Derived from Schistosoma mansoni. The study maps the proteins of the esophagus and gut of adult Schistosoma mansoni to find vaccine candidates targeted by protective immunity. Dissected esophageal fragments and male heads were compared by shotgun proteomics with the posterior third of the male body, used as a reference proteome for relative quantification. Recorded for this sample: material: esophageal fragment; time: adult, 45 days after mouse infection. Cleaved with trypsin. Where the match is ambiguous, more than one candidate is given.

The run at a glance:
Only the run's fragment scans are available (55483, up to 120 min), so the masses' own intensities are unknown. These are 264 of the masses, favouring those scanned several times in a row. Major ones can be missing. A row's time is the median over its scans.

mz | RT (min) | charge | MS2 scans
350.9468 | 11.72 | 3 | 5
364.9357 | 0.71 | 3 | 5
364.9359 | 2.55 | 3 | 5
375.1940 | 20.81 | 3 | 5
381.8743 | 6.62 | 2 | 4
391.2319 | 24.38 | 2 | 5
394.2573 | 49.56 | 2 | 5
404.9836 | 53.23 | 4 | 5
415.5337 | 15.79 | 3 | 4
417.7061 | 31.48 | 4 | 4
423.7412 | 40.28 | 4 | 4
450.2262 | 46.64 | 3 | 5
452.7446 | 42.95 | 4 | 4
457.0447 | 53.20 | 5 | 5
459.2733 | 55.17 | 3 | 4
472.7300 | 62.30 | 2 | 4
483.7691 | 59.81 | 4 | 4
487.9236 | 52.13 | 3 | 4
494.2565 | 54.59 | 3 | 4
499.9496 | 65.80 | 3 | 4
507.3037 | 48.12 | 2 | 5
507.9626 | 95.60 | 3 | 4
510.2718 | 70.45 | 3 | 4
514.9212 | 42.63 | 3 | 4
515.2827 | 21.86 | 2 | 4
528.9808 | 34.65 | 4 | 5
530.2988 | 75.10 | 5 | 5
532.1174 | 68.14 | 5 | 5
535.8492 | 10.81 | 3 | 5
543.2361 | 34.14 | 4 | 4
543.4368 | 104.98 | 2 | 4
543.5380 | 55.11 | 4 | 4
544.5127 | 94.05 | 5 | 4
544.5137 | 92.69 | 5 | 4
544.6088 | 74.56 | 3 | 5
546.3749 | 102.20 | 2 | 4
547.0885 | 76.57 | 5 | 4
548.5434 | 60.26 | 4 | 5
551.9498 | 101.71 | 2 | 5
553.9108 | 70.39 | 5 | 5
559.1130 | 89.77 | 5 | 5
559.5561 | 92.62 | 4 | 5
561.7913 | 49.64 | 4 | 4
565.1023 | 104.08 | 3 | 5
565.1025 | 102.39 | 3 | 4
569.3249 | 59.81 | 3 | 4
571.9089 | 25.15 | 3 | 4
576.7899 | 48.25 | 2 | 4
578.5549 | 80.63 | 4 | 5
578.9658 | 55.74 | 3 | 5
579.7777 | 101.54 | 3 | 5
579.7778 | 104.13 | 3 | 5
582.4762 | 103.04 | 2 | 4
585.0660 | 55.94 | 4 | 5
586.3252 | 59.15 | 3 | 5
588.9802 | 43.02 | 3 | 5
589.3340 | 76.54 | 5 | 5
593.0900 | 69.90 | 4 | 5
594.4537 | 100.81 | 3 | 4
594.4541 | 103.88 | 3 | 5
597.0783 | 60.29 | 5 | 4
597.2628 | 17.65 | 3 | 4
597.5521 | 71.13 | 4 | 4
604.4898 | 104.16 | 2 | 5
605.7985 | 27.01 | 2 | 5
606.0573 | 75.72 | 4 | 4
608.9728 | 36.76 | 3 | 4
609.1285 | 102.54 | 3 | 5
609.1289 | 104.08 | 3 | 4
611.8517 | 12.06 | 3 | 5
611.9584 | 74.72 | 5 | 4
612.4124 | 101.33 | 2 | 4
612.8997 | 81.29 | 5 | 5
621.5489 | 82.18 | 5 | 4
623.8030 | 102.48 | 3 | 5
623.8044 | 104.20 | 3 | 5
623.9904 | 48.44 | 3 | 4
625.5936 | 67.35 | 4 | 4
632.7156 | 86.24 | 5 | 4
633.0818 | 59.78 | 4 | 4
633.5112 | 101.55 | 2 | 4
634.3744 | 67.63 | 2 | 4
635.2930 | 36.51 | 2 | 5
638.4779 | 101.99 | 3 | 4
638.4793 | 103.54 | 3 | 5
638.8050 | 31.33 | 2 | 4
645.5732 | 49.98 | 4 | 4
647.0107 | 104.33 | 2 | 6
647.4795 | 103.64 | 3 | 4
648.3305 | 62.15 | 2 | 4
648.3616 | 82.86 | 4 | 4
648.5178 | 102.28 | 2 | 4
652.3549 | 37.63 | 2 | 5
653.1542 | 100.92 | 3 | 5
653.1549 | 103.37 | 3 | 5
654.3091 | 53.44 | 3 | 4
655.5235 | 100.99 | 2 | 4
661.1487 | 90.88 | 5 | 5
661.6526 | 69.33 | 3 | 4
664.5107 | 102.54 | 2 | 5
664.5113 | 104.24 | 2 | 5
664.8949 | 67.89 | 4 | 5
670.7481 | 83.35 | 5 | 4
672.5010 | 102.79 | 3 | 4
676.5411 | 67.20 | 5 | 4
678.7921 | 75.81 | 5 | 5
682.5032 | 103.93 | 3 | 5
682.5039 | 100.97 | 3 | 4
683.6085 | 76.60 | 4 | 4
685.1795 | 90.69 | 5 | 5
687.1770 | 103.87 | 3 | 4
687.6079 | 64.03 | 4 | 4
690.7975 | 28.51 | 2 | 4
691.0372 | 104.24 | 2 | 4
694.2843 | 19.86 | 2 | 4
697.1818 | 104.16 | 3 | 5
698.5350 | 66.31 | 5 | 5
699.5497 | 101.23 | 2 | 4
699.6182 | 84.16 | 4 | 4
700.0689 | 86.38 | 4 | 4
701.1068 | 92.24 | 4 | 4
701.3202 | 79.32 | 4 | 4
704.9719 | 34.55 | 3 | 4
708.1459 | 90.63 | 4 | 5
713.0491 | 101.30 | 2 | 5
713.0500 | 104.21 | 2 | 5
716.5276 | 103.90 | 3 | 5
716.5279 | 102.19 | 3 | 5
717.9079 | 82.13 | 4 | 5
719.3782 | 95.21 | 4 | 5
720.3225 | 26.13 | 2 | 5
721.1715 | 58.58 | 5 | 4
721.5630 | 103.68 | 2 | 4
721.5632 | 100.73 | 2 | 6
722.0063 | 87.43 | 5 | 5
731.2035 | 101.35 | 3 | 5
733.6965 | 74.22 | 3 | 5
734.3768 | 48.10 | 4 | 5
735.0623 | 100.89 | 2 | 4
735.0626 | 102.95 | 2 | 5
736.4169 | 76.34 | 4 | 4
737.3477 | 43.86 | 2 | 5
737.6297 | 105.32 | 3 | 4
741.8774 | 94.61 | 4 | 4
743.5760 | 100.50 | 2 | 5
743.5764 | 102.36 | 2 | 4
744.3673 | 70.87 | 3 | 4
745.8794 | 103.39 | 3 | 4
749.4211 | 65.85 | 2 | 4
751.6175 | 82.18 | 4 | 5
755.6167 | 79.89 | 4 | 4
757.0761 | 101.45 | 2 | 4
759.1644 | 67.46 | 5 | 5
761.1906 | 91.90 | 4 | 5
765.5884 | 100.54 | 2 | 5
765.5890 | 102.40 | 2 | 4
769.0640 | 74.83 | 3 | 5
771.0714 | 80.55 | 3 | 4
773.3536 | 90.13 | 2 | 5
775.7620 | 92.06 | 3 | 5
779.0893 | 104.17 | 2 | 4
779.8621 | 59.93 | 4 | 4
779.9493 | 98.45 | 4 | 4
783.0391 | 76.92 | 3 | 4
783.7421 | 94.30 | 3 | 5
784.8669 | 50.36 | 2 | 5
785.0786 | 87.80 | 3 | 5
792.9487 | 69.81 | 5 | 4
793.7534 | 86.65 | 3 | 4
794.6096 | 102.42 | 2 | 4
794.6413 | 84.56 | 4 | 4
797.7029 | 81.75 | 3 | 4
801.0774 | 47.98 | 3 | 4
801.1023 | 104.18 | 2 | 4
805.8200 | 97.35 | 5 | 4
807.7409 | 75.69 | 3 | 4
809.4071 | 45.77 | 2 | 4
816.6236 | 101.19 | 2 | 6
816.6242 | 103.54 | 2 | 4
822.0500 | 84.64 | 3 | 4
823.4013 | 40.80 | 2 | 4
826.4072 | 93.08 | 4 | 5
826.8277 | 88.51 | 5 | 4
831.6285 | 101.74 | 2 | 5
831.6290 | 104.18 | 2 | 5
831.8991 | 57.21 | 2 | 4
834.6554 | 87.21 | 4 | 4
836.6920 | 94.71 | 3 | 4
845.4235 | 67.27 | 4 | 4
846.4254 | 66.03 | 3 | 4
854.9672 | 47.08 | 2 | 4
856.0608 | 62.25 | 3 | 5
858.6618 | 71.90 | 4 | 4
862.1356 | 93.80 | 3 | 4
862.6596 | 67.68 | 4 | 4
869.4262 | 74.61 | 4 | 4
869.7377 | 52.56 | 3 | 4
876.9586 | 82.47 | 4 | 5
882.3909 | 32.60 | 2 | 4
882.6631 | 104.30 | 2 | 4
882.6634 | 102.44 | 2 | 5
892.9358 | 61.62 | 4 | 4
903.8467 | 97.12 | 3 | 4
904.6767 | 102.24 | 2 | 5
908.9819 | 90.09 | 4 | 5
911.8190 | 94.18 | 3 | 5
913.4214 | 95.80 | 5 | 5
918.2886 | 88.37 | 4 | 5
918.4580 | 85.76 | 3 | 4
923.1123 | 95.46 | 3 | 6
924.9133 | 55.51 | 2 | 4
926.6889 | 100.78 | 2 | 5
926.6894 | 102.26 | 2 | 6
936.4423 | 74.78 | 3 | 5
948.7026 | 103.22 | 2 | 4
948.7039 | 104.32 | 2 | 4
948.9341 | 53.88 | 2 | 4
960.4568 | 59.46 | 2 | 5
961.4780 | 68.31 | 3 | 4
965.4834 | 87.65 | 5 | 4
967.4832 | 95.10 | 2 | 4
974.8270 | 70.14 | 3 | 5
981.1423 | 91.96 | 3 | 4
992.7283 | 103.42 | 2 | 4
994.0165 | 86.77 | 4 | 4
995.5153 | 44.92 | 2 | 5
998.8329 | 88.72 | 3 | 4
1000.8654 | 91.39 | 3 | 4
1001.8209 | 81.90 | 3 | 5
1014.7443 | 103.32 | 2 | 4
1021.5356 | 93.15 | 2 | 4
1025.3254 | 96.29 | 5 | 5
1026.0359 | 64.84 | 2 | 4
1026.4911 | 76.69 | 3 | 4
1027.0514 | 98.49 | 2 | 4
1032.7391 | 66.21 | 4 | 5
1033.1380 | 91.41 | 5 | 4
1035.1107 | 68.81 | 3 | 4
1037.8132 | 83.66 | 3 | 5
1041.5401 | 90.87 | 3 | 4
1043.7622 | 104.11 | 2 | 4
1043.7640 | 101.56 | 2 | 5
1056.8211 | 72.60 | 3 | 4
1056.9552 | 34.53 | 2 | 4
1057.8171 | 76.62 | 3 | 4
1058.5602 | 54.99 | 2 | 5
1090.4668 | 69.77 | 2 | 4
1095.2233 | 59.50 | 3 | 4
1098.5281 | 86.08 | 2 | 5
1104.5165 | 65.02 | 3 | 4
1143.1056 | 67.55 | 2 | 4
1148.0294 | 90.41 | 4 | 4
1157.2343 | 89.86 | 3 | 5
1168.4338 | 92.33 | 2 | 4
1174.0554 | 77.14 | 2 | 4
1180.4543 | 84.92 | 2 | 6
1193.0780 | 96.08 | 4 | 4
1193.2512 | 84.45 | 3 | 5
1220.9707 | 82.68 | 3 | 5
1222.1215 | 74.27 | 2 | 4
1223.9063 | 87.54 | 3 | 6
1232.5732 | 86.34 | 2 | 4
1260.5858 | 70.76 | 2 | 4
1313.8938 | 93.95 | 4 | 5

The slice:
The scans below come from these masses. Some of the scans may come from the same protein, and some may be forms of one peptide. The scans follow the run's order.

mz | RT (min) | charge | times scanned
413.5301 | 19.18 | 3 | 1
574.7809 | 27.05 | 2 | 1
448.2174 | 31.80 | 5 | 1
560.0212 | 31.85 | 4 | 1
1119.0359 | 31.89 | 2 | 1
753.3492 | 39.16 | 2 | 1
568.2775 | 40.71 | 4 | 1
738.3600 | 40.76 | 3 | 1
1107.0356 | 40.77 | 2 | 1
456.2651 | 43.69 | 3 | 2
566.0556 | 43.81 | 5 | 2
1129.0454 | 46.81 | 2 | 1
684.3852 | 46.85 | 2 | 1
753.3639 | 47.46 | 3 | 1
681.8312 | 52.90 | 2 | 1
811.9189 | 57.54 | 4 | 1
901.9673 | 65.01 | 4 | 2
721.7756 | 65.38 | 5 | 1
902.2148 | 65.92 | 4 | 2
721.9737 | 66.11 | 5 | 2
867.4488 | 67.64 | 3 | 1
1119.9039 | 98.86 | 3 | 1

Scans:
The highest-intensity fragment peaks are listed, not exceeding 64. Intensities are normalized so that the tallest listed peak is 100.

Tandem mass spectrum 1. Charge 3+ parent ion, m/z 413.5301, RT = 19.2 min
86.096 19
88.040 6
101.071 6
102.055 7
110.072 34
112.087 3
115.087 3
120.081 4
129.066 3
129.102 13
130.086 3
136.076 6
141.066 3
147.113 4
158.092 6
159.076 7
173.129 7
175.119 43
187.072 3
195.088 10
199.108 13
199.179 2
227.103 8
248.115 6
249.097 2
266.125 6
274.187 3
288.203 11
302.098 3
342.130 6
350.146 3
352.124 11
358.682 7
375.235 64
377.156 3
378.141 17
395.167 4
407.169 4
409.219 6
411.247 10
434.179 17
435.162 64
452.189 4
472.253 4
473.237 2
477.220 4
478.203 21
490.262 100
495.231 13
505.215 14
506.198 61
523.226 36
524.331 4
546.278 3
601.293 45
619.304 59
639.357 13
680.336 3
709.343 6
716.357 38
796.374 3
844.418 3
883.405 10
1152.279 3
Hits:
- QEHGAPEDSIR	highly likely, 85%
- QHEGAPEDSIR	less likely, 15%
Two adjacent residues could be the other way round.
Peak assignments (first sequence):
86.096,immonium L/I
88.040,immonium D
101.071,a1
102.055,immonium E
110.072,immonium H
112.087,immonium R-NH3
129.066,int. GA
158.092,y1-NH3
175.119,y1
195.088,int. HG
199.108,int. PE-CO
227.103,int. PE
266.125,int. HGA
288.203,y2
342.130,int. PED
358.682,y6^2
375.235,y3
377.156,b3-H2O
378.141,b3-NH3
395.167,b3
434.179,b4-H2O
435.162,b4-NH3
452.189,b4
472.253,y4-H2O
473.237,y4-NH3
490.262,y4
495.231,a5
505.215,b5-H2O
506.198,b5-NH3
523.226,b5
601.293,y5-H2O
619.304,y5
716.357,y6
844.418,y8

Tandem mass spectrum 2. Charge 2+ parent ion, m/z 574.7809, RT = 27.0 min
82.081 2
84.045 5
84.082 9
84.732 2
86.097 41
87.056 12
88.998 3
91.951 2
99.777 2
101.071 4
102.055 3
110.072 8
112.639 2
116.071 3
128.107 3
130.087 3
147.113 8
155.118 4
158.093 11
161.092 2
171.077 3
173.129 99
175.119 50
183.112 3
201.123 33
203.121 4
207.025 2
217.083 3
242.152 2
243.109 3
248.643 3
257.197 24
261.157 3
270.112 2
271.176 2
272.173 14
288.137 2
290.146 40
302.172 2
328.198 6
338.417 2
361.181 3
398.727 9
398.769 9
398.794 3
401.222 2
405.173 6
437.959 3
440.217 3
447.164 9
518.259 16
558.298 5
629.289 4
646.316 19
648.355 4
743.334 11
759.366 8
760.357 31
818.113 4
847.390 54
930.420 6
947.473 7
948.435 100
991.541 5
Hits:
- SLTSNQIDDR	almost certain, 99%
Peak assignments:
84.045,immonium Q-NH3
86.097,immonium L/I
87.056,immonium N
101.071,immonium Q
158.093,y1-NH3
173.129,a2
175.119,y1
183.112,b2-H2O
201.123,b2
242.152,int. QI
243.109,int. NQ
290.146,y2
302.172,b3
405.173,y3
518.259,y4
629.289,y5-NH3
646.316,y5
743.334,y6-NH3
760.357,y6
847.390,y7
930.420,y8-H2O
948.435,y8

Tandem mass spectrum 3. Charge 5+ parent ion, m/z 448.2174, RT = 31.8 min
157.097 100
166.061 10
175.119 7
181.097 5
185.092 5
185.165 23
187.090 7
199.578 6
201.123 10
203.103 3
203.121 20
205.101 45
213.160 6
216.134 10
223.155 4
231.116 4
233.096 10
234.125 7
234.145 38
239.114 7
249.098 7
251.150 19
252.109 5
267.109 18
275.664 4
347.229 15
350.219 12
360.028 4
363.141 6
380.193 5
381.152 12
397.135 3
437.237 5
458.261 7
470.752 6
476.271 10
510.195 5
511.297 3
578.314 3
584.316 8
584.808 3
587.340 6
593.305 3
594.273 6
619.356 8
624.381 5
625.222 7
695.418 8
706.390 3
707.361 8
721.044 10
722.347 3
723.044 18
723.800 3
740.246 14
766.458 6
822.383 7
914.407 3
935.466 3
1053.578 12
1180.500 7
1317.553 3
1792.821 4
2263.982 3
Hits:
- TMVIHENEDDLGRGGHELSK	highly likely, 90%
Peak assignments:
205.101,a2
216.134,y2-H2O
233.096,b2
234.145,y2
252.109,int. GGH
347.229,y3
350.219,int. VIH
363.141,int. HEN-H2O
380.193,int. IHE
381.152,int. HEN
458.261,y4-H2O
470.752,y9^2
476.271,y4
510.195,int. HENE
584.808,y11^2
1053.578,y10
1792.821,y16

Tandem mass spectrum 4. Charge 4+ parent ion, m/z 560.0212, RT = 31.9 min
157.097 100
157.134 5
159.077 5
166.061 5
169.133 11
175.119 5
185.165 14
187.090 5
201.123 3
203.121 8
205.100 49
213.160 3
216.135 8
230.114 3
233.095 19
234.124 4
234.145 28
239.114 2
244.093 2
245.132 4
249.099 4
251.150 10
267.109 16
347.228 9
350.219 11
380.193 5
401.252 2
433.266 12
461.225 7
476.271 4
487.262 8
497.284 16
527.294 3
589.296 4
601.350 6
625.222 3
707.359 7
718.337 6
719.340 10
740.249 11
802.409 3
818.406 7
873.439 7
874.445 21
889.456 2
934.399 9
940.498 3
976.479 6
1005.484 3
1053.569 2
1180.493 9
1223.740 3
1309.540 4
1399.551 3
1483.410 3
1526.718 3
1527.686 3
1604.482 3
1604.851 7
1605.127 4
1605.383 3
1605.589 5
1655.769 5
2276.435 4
Same neutral mass as scan 3, in a different charge state and at about the same time. The peaks in common include that scan's b2, y2, y3 and y4.
Hits:
- TMVIHENEDDLGRGGHELSK	highly likely, 90%
Peak assignments:
205.100,a2
216.135,y2-H2O
233.095,b2
234.145,y2
347.228,y3
350.219,int. VIH
380.193,int. IHE
476.271,y4
527.294,y10^2
940.498,y9
1526.718,y14
1655.769,y15

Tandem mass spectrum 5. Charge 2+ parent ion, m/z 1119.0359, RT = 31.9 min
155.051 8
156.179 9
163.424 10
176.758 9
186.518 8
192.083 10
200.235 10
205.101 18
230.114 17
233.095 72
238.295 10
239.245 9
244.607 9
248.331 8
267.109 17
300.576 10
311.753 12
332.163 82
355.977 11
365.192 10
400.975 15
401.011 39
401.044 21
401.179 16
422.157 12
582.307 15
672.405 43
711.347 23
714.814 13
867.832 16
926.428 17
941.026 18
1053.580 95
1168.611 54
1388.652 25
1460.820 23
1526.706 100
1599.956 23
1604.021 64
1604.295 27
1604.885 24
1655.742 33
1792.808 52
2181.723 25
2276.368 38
Same neutral mass as scan 4, at another charge and at about the same time. Shared peaks include scan 4's b2, y14 and y15.
Hits:
- TMVIHENEDDLGRGGHELSK	highly likely, 90%
Peak assignments:
205.101,a2
233.095,b2
267.109,int. HE
332.163,b3
582.307,b5
711.347,b6
1053.580,y10
1168.611,y11
1526.706,y14
1655.742,y15
1792.808,y16

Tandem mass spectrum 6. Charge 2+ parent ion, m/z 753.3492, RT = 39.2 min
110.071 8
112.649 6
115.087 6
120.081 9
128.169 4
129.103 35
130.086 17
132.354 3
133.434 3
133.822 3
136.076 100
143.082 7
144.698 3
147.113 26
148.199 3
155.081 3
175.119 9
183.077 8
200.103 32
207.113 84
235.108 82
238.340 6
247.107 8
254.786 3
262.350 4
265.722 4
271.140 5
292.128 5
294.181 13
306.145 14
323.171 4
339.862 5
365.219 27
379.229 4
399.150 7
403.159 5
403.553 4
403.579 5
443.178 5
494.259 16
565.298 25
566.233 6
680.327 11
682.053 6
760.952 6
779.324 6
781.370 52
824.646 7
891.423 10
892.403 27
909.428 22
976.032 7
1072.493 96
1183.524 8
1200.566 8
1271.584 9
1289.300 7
Hits:
- YAAQYQTDAEAFK	almost certain, 99%
Peak assignments:
115.087,int. AA-CO
120.081,immonium F
129.103,y1-H2O
130.086,y1-NH3
136.076,immonium Y
143.082,int. AA
147.113,y1
200.103,int. AQ
207.113,a2
235.108,b2
271.140,int. AAQ
292.128,int. QY
294.181,y2
306.145,b3
365.219,y3
494.259,y4
565.298,y5
680.327,y6
781.370,y7
891.423,y8-H2O
892.403,y8-NH3
909.428,y8
1072.493,y9
1183.524,y10-NH3
1200.566,y10
1271.584,y11

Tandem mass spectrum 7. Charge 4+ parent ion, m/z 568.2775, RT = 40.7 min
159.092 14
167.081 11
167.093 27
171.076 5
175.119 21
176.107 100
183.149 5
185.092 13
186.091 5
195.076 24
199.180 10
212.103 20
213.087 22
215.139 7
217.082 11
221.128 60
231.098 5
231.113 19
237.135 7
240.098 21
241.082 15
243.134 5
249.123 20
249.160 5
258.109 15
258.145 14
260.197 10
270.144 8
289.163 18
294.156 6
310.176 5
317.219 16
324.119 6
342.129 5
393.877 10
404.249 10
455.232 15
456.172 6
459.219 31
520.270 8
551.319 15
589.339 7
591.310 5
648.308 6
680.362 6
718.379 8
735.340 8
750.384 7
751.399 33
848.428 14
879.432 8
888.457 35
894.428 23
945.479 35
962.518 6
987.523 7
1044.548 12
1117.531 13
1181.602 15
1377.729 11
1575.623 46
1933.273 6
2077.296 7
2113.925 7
Hits:
- FTQETDNGPVHVH[Carbamidomethyl]AEFSGLK	about even, 45%
- FTQETDNGPVH[Carbamidomethyl]VHAEFSGLK	less likely, 30%
Too few site-determining ions to place the modification firmly.
Peak assignments (first sequence):
221.128,a2
231.113,b2-H2O
249.123,b2
258.145,int. SGL
260.197,y2
317.219,y3
404.249,y4
551.319,y5
591.310,y10^2
680.362,y6
751.399,y7
945.479,y8
1044.548,y9
1181.602,y10
1377.729,y12

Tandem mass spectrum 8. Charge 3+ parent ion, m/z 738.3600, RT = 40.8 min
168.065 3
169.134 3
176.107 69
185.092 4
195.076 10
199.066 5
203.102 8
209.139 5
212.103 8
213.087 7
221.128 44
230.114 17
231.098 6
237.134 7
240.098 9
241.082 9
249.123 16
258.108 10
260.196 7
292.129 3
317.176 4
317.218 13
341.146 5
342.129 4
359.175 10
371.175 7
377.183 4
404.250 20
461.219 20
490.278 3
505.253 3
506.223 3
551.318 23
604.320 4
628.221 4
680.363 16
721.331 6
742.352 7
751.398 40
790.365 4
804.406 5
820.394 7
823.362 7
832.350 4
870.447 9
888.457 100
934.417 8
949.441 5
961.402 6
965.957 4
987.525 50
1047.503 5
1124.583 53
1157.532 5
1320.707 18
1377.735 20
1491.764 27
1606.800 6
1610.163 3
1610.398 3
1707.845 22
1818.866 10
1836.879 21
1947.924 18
Hits:
- FTQETDNGPVHVHAEFSGLK	almost certain, 99%
Peak assignments:
203.102,int. ET-CO
209.139,int. VH-CO
212.103,int. TQ-H2O
213.087,int. ET-H2O
221.128,a2
230.114,int. TQ
231.098,int. ET
237.134,int. VH
240.098,int. QE-H2O
249.123,b2
258.108,int. QE
260.196,y2
292.129,int. FSG
317.218,y3
359.175,b3-H2O
377.183,b3
404.250,y4
506.223,b4
551.318,y5
680.363,y6
751.398,y7
823.362,b15-NH3^2
870.447,y8-H2O
888.457,y8
987.525,y9
1124.583,y10
1320.707,y12
1377.735,y13
1491.764,y14
1606.800,y15
1707.845,y16
1818.866,y17-H2O
1836.879,y17
1947.924,y18-NH3

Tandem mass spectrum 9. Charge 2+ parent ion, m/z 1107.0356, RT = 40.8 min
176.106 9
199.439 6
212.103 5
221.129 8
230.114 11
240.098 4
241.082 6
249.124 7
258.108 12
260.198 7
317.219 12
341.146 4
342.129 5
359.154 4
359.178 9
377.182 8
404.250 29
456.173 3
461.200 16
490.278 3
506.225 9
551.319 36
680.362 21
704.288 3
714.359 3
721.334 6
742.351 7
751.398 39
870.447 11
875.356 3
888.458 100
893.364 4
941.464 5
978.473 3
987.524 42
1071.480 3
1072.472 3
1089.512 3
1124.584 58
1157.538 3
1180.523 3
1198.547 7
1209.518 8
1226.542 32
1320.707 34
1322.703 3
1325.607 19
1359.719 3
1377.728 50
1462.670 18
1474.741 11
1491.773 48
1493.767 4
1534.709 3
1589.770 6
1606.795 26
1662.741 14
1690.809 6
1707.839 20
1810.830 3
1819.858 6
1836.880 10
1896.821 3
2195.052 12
Same neutral mass as scan 8, in a different charge state and at about the same time. The peaks in common include that scan's y9, y10, y12, y13, y14, y15, y16 and y17.
Hits:
- FTQETDNGPVHVHAEFSGLK	almost certain, 99%
Peak assignments:
212.103,int. TQ-H2O
221.129,a2
230.114,int. TQ
240.098,int. QE-H2O
249.124,b2
258.108,int. QE
260.198,y2
317.219,y3
341.146,int. TQE-H2O
359.154,int. TQE
377.182,b3
404.250,y4
506.225,b4
551.319,y5
680.362,y6
704.288,b6-H2O
751.398,y7
870.447,y8-H2O
875.356,b8-H2O
888.458,y8
893.364,b8
987.524,y9
1071.480,b10-H2O
1124.584,y10
1198.547,a11
1209.518,b11-NH3
1226.542,b11
1320.707,y12
1325.607,b12
1359.719,y13-H2O
1377.728,y13
1462.670,b13
1474.741,y14-NH3
1491.773,y14
1589.770,y15-NH3
1606.795,y15
1662.741,b15
1690.809,y16-NH3
1707.839,y16
1819.858,y17-NH3
1836.880,y17

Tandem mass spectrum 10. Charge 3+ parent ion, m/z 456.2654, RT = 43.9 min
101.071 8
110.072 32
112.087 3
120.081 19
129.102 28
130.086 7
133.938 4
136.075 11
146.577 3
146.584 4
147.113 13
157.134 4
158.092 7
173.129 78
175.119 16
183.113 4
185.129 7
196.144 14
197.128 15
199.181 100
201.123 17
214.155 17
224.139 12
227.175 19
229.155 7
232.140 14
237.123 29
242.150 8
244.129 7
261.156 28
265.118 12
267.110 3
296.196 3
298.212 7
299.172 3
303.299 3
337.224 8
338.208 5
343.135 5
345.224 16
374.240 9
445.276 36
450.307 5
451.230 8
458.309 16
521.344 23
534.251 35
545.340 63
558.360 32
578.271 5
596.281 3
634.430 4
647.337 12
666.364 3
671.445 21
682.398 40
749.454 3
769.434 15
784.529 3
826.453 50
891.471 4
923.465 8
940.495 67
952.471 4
Hits:
- LISLNGSHSIIGR	almost certain, 99%
Peak assignments:
110.072,immonium H
112.087,immonium R-NH3
158.092,y1-NH3
173.129,int. IS-CO
175.119,y1
183.113,int. IS-H2O
199.181,a2
201.123,int. IS
227.175,b2
232.140,y2
296.196,b3-H2O
345.224,y3
458.309,y4
545.340,y5
682.398,y6
769.434,y7
826.453,y8
891.471,b9-H2O
923.465,y9-NH3
940.495,y9

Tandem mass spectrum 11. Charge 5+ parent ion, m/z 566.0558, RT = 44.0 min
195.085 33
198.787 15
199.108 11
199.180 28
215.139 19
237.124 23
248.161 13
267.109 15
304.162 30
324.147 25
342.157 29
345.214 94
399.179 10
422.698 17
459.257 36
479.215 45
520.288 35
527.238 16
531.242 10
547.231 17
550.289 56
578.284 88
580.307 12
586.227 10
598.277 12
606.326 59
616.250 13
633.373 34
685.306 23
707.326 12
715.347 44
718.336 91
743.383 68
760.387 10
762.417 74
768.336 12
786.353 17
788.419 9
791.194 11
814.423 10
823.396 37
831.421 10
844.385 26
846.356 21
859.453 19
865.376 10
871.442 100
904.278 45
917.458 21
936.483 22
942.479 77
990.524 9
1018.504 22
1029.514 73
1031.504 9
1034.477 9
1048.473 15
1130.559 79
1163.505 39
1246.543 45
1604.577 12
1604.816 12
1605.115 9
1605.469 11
Hits:
- HGFHVHEFGDTTNGC[Carbamidomethyl]TSAGAHFNPTK	almost certain, 99%
Peak assignments:
195.085,b2
199.108,int. PT
248.161,y2
267.109,int. HE
324.147,b3-H2O
342.157,b3
345.214,y3
399.179,int. HFN
422.698,b7^2
459.257,y4
479.215,b4
527.238,y24^5
550.289,a5
578.284,b5
606.326,y5
715.347,b6
743.383,y6
814.423,y7
844.385,b7
871.442,y8
942.479,y9
1029.514,y10
1048.473,b9
1130.559,y11
1163.505,b10
1246.543,b11-H2O

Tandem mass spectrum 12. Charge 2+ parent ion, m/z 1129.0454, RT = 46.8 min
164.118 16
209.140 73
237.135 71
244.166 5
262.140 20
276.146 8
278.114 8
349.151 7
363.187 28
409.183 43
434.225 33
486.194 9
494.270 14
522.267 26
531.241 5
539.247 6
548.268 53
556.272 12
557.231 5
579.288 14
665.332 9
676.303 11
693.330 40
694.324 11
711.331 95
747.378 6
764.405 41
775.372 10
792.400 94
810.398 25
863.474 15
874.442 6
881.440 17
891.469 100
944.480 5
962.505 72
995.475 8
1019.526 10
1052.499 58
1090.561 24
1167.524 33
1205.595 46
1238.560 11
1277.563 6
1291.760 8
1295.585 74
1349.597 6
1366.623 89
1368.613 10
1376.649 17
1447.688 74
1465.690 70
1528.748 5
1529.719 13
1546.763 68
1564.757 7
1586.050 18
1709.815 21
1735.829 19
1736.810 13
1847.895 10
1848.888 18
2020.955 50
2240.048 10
Hits:
- HVGDLGNVVAGADGNAVYNATDK	almost certain, 99%
Peak assignments:
209.140,a2
237.135,b2
262.140,y2
276.146,b3-H2O
278.114,int. YN
349.151,int. YNA
363.187,y3
409.183,b4
434.225,y4
494.270,a5
522.267,b5
531.241,y5-NH3
548.268,y5
579.288,b6
665.332,a7
676.303,b7-NH3
693.330,b7
711.331,y6
764.405,a8
775.372,b8-NH3
792.400,b8
810.398,y7
863.474,a9
874.442,b9-NH3
881.440,y8
891.469,b9
962.505,b10
995.475,y9
1019.526,b11
1052.499,y10
1090.561,b12
1167.524,y11
1205.595,b13
1238.560,y12
1277.563,y13-H2O
1295.585,y13
1349.597,y14-NH3
1366.623,y14
1376.649,b15
1447.688,b16
1465.690,y15
1528.748,b17-H2O
1529.719,b17-NH3
1546.763,b17
1564.757,y16
1709.815,b18
1735.829,y18
2020.955,y21

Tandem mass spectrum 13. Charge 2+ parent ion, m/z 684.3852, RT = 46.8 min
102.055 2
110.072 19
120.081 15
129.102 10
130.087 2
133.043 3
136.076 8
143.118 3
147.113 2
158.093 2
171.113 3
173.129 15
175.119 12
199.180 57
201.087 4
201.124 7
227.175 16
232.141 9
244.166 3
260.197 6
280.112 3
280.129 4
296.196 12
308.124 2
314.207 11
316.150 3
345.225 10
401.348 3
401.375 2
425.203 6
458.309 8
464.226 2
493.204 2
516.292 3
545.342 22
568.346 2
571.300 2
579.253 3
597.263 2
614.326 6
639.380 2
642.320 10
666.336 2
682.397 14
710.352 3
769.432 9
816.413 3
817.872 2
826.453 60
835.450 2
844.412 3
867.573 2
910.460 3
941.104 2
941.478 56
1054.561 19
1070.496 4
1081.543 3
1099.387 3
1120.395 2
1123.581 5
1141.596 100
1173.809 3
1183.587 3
Compared with scan 10, this peptide measures about 0.98 Da heavier. The peaks in common include that scan's y1, y2, y3, y4, y5, y6, y7 and y8. Shifted by that mass: that scan's y9 to 941.478.
Hits:
- LISLN[Deamidated]GSHSIIGR	almost certain, 99%
Peak assignments:
110.072,immonium H
143.118,int. IG-CO
158.093,y1-NH3
171.113,int. IG
173.129,int. IS-CO
175.119,y1
199.180,a2
201.124,int. IS
227.175,b2
232.141,y2
296.196,b3-H2O
314.207,b3
316.150,int. SLN[Deamidated]
345.225,y3
458.309,y4
545.342,y5
571.300,y11^2
682.397,y6
769.432,y7
826.453,y8
910.460,b9
941.478,y9
1054.561,y10
1123.581,y11-H2O
1141.596,y11

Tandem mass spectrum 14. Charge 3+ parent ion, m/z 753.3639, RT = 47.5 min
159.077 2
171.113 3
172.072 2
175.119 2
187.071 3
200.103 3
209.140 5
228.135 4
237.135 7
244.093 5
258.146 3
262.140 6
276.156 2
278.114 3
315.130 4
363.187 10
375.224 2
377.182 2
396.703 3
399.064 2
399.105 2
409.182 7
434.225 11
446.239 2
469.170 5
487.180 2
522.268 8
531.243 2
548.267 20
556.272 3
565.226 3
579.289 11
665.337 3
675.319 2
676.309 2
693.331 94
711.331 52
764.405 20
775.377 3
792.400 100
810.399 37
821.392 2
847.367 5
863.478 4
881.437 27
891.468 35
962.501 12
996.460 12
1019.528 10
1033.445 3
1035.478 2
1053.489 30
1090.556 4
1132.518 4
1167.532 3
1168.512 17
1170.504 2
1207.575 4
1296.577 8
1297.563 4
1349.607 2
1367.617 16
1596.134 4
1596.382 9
Relative to scan 12, the neutral mass is about 0.99 Da heavier. The peaks in common include that scan's b12, y2, y3, y4, y5, y6, y7 and y8. Shifted by that mass: that scan's y9 to 996.460, y10 to 1053.489, y11 to 1168.512, y13 to 1296.577, y14 to 1367.617.
Hits:
- HVGDLGNVVAGADGN[Deamidated]AVYNATDK	almost certain, 99%
Peak assignments:
159.077,int. AD-CO
171.113,int. LG
172.072,int. GN
187.071,int. AD
200.103,int. AGA
209.140,a2
228.135,int. VAG
237.135,b2
244.093,int. GAD
262.140,y2
278.114,int. YN
315.130,int. AGAD
363.187,y3
377.182,int. VYN
396.703,b8^2
409.182,b4
434.225,y4
446.239,b9^2
522.268,b5
531.243,y5-NH3
548.267,y5
579.289,b6
665.337,a7
675.319,b7-H2O
676.309,b7-NH3
693.331,b7
711.331,y6
764.405,a8
775.377,b8-NH3
792.400,b8
810.399,y7
863.478,a9
881.437,y8
891.468,b9
962.501,b10
996.460,y9
1019.528,b11
1035.478,y10-H2O
1053.489,y10
1090.556,b12
1168.512,y11
1296.577,y13
1349.607,y14-H2O
1367.617,y14

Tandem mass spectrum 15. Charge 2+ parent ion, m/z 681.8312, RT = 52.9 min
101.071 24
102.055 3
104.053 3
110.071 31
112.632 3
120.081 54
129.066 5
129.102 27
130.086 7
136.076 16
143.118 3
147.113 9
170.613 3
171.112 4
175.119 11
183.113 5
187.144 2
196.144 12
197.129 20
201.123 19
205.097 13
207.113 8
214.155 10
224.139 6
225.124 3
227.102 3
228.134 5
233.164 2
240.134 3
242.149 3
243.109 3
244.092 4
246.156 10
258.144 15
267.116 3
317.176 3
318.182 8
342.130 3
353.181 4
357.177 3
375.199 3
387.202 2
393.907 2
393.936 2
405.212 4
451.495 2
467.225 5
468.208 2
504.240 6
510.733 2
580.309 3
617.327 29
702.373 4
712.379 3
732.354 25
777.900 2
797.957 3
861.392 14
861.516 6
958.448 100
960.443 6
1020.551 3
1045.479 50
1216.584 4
Hits:
- FGISPEDIEEAR	almost certain, 99%
Peak assignments:
102.055,immonium E
120.081,immonium F
143.118,int. GI-CO
171.112,int. GI
175.119,y1
183.113,int. IS-H2O
201.123,int. IS
205.097,b2
227.102,int. PE
240.134,int. GIS-H2O
246.156,y2
258.144,int. GIS
318.182,b3
342.130,int. PED
375.199,y3
387.202,b4-H2O
405.212,b4
504.240,y4
617.327,y5
732.354,y6
861.392,y7
958.448,y8
1045.479,y9

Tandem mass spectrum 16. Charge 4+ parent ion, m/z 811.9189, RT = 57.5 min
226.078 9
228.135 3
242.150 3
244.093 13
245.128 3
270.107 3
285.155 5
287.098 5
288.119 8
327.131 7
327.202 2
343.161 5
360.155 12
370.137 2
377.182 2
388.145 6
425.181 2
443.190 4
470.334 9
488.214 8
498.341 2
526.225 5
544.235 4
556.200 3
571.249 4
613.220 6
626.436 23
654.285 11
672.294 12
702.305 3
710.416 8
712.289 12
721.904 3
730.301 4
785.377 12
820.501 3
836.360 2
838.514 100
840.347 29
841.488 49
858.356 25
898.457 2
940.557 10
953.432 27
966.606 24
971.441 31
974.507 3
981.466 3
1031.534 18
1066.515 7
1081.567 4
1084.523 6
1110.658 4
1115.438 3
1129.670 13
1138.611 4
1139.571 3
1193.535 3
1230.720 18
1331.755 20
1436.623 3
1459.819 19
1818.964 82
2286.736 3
Hits:
- GETGGGDGVQILVNEPFDQTTYKPDRPLLK	almost certain, 99%
Peak assignments:
228.135,int. VQ
242.150,int. QI
244.093,int. NE
245.128,int. PF
270.107,b3-H2O
285.155,int. GVQ
287.098,int. GGGD
288.119,b3
327.131,b4-H2O
327.202,int. LVN
343.161,int. VNE
360.155,int. PFD
470.334,y4
488.214,int. NEPF
556.200,b7-H2O
613.220,b8-H2O
626.436,y5
702.305,a9
712.289,b9-H2O
721.904,y12-NH3^2
730.301,b9
820.501,y7-H2O
838.514,y7
840.347,b10-H2O
858.356,b10
953.432,b11-H2O
966.606,y8
971.441,b11
974.507,y16^2
1031.534,y17^2
1066.515,b12-H2O
1084.523,b12
1129.670,y9
1230.720,y10
1331.755,y11
1459.819,y12
1818.964,y15

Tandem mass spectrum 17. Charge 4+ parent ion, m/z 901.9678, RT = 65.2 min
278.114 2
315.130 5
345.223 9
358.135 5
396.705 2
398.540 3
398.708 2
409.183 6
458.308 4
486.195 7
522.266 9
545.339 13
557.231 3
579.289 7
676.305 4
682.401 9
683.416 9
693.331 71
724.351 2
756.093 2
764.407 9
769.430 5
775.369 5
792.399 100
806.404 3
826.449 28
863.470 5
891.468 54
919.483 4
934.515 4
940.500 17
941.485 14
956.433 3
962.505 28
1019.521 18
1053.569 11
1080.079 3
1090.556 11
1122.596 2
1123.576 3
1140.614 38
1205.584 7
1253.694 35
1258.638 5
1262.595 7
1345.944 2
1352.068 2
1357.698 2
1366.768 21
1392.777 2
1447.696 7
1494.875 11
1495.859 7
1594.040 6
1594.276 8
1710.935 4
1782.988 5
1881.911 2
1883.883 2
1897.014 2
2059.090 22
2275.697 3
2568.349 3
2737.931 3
Relative to scan 12, this peptide measures about 1347.77 Da heavier. Recurring here: that scan's b7, b8, b9, b10, b11, b12, b13 and b16. Shifted by that mass: that scan's y3 to 1710.935 (y16 here), y6 to 2059.090 (y19 here).
Hits:
- HVGDLGNVVAGADGNAVYNATDKLISLNGSHSIIGR	almost certain, 99%
Peak assignments:
278.114,int. YN
315.130,int. AGAD
345.223,y3
358.135,int. ADGN
396.705,b8^2
409.183,b4
458.308,y4
522.266,b5
545.339,y5
579.289,b6
676.305,b7-NH3
682.401,y6
693.331,b7
724.351,b16^2
764.407,a8
769.430,y7
775.369,b8-NH3
792.399,b8
826.449,y8
863.470,a9
891.468,b9
934.515,a10
940.500,y9
962.505,b10
1019.521,b11
1053.569,y10
1090.556,b12
1122.596,y11-H2O
1123.576,y34^3
1140.614,y11
1205.584,b13
1253.694,y12
1357.698,y27^2
1366.768,y13
1447.696,b16
1494.875,y14
1710.935,y16
2059.090,y19

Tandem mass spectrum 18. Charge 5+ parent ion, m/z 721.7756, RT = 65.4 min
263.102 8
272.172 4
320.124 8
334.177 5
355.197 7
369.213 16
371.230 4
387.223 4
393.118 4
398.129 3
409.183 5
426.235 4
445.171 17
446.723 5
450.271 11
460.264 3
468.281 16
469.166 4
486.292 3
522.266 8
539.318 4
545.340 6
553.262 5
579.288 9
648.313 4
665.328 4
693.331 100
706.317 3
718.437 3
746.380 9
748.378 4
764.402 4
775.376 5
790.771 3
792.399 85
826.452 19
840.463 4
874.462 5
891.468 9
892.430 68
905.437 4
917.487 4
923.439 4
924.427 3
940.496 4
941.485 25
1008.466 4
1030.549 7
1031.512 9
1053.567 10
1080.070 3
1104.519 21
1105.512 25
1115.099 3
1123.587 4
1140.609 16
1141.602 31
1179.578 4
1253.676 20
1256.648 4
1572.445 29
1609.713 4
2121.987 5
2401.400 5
The same neutral mass as scan 17, at another charge and at about the same time. Shared peaks include that scan's b7, b8, b9, y5, y8, y9, y11 and y34^3.
Hits:
- HVGDLGNVVAGADGNAVYNATDKLISLNGSHSIIGR	highly likely, 90%
Peak assignments:
334.177,int. AVY
371.230,int. SIIG
409.183,b4
522.266,b5
545.340,y5
579.288,b6
693.331,b7
764.402,a8
775.376,b8-NH3
792.399,b8
826.452,y8
891.468,b9
940.496,y9
1115.099,y21^2
1123.587,y34^3
1140.609,y11

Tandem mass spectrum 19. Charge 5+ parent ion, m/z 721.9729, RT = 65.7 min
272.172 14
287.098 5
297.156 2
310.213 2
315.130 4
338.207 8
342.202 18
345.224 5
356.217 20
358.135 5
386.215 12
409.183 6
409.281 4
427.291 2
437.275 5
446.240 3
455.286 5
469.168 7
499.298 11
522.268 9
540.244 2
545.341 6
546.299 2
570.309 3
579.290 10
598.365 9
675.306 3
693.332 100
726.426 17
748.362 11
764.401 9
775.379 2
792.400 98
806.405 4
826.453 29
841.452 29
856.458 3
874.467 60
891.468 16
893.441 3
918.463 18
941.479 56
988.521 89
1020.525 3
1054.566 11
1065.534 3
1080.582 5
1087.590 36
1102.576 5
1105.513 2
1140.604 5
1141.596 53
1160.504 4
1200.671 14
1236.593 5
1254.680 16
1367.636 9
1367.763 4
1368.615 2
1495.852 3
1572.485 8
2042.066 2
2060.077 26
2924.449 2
Relative to scan 17, the neutral mass is about 0.99 Da heavier. Recurring here: that scan's b5, b6, b7, b8, b9, y3, y5 and y8. Moved by the same mass: scan 17's y9 to 941.479, y10 to 1054.566, y11 to 1141.596, y12 to 1254.680, y13 to 1367.763.
Hits:
- HVGDLGNVVAGADGNAVYNATDKLISLN[Deamidated]GSHSIIGR	almost certain, 99%
Peak assignments:
287.098,int. DGN
315.130,int. AGAD
345.224,y3
358.135,int. ADGN
409.183,b4
427.291,int. LISL
446.240,b9^2
522.268,b5
545.341,y5
579.290,b6
693.332,b7
764.401,a8
775.379,b8-NH3
792.400,b8
826.453,y8
891.468,b9
941.479,y9
1054.566,y10
1141.596,y11
1254.680,y12
1367.763,y13
1495.852,y14
2042.066,y19-H2O
2060.077,y19
2924.449,b30

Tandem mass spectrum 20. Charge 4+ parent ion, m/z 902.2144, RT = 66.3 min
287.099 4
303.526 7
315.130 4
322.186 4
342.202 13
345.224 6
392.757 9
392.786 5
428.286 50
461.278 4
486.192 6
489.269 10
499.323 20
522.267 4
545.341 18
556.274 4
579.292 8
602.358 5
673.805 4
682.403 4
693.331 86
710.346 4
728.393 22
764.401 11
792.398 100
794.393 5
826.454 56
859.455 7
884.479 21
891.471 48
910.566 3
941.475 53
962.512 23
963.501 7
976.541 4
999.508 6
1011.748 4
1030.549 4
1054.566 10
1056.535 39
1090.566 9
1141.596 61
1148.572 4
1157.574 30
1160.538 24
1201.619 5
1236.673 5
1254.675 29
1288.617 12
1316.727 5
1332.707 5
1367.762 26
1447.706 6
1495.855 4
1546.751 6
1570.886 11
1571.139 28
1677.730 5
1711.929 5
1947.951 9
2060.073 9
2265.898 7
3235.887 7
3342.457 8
Same neutral mass as scan 19, in a different charge state. Shared peaks include scan 19's y8, y9, y10, y11, y12, y13, y14 and y19.
Hits:
- HVGDLGNVVAGADGNAVYNATDKLISLN[Deamidated]GSHSIIGR	almost certain, 99%
Peak assignments:
287.099,int. DGN
315.130,int. AGAD
345.224,y3
522.267,b5
545.341,y5
579.292,b6
682.403,y6
693.331,b7
764.401,a8
792.398,b8
826.454,y8
891.471,b9
941.475,y9
962.512,b10
1030.549,y19^2
1054.566,y10
1090.566,b12
1141.596,y11
1236.673,y12-H2O
1254.675,y12
1367.762,y13
1447.706,b16
1495.855,y14
1546.751,b17
1711.929,y16
2060.073,y19

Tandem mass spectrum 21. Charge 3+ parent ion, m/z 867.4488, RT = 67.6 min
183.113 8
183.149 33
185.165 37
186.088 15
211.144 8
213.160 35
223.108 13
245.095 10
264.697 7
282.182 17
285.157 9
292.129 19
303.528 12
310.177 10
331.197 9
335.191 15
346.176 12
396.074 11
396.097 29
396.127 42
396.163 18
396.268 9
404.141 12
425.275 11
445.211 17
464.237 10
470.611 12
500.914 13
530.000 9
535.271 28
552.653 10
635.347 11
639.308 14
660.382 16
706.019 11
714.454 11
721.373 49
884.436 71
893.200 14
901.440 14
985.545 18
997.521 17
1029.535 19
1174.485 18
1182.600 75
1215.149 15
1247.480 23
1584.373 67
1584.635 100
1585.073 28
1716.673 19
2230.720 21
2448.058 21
Hits:
- VILPM[Oxidation]TVEEYQVGQLYSVAETSK	highly likely, 90%
Peak assignments:
185.165,a2
213.160,b2
285.157,int. QVG
335.191,y3
445.211,int. PM[Oxidation]TV
464.237,y4
535.271,y5
721.373,y7
884.436,y8
997.521,y9
1182.600,y11

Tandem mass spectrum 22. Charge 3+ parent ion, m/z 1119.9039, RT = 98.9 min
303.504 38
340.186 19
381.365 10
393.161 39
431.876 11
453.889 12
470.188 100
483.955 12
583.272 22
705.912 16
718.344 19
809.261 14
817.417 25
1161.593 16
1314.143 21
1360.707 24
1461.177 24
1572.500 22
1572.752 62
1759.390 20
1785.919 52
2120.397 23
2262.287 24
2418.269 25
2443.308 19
Hits: not identified

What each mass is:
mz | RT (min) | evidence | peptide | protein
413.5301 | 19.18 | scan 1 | QEHGAPEDSIR | SOD
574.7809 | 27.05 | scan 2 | SLTSNQIDDR | ANK_REP_REGION domain-containing protein (A0A3Q0KTA7)
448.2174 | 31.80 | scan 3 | TMVIHENEDDLGRGGHELSK | SOD
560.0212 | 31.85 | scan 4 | TMVIHENEDDLGRGGHELSK | SOD
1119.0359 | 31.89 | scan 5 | TMVIHENEDDLGRGGHELSK | SOD
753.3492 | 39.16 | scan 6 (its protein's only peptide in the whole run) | YAAQYQTDAEAFK | Glutamate-cysteine ligase (A0A3Q0KDG5) (rests on one peptide)
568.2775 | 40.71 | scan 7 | FTQETDNGPVHVH[Carbamidomethyl]AEFSGLK (only a guess) | SOD, if the peptide is right
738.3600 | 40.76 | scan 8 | FTQETDNGPVHVHAEFSGLK | SOD
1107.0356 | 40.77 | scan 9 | FTQETDNGPVHVHAEFSGLK | SOD
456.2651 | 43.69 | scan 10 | LISLNGSHSIIGR | SOD
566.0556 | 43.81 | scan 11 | HGFHVHEFGDTTNGC[Carbamidomethyl]TSAGAHFNPTK | SOD
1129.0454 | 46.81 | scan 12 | HVGDLGNVVAGADGNAVYNATDK | SOD
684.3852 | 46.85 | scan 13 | LISLN[Deamidated]GSHSIIGR | SOD
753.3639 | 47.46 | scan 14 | HVGDLGNVVAGADGN[Deamidated]AVYNATDK | SOD
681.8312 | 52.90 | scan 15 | FGISPEDIEEAR | ANK_REP_REGION domain-containing protein (A0A3Q0KTA7)
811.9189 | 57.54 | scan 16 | GETGGGDGVQILVNEPFDQTTYKPDRPLLK | Phosphatidylinositol transfer protein (A0A5K4FAB3)
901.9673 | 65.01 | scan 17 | HVGDLGNVVAGADGNAVYNATDKLISLNGSHSIIGR | SOD
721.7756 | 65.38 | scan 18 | HVGDLGNVVAGADGNAVYNATDKLISLNGSHSIIGR | SOD
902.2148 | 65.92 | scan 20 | HVGDLGNVVAGADGNAVYNATDKLISLN[Deamidated]GSHSIIGR | SOD
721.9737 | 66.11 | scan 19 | HVGDLGNVVAGADGNAVYNATDKLISLN[Deamidated]GSHSIIGR | SOD
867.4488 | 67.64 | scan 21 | VILPM[Oxidation]TVEEYQVGQLYSVAETSK | Phosphatidylinositol transfer protein (A0A5K4FAB3)
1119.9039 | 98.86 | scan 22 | not assigned | -

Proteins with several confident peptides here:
- Scans 1, 3, 4, 5, 8, 9, 10, 11, 12, 13, 14, 17, 18, 19 and 20: 7 peptides of Superoxide dismutase [Cu-Zn] (SOD, Q01137). These scans cover residues 19-38 and 42-134 of its 153 residues. Scan 7 may belong here too.
- Scans 2 and 15: 2 peptides of ANK_REP_REGION domain-containing protein (A0A3Q0KTA7). These scans cover residues 183-194 and 419-428 of its 580 residues.
- Scans 16 and 21: 2 peptides of Phosphatidylinositol transfer protein (A0A5K4FAB3). These scans cover residues 8-60 of its 279 residues.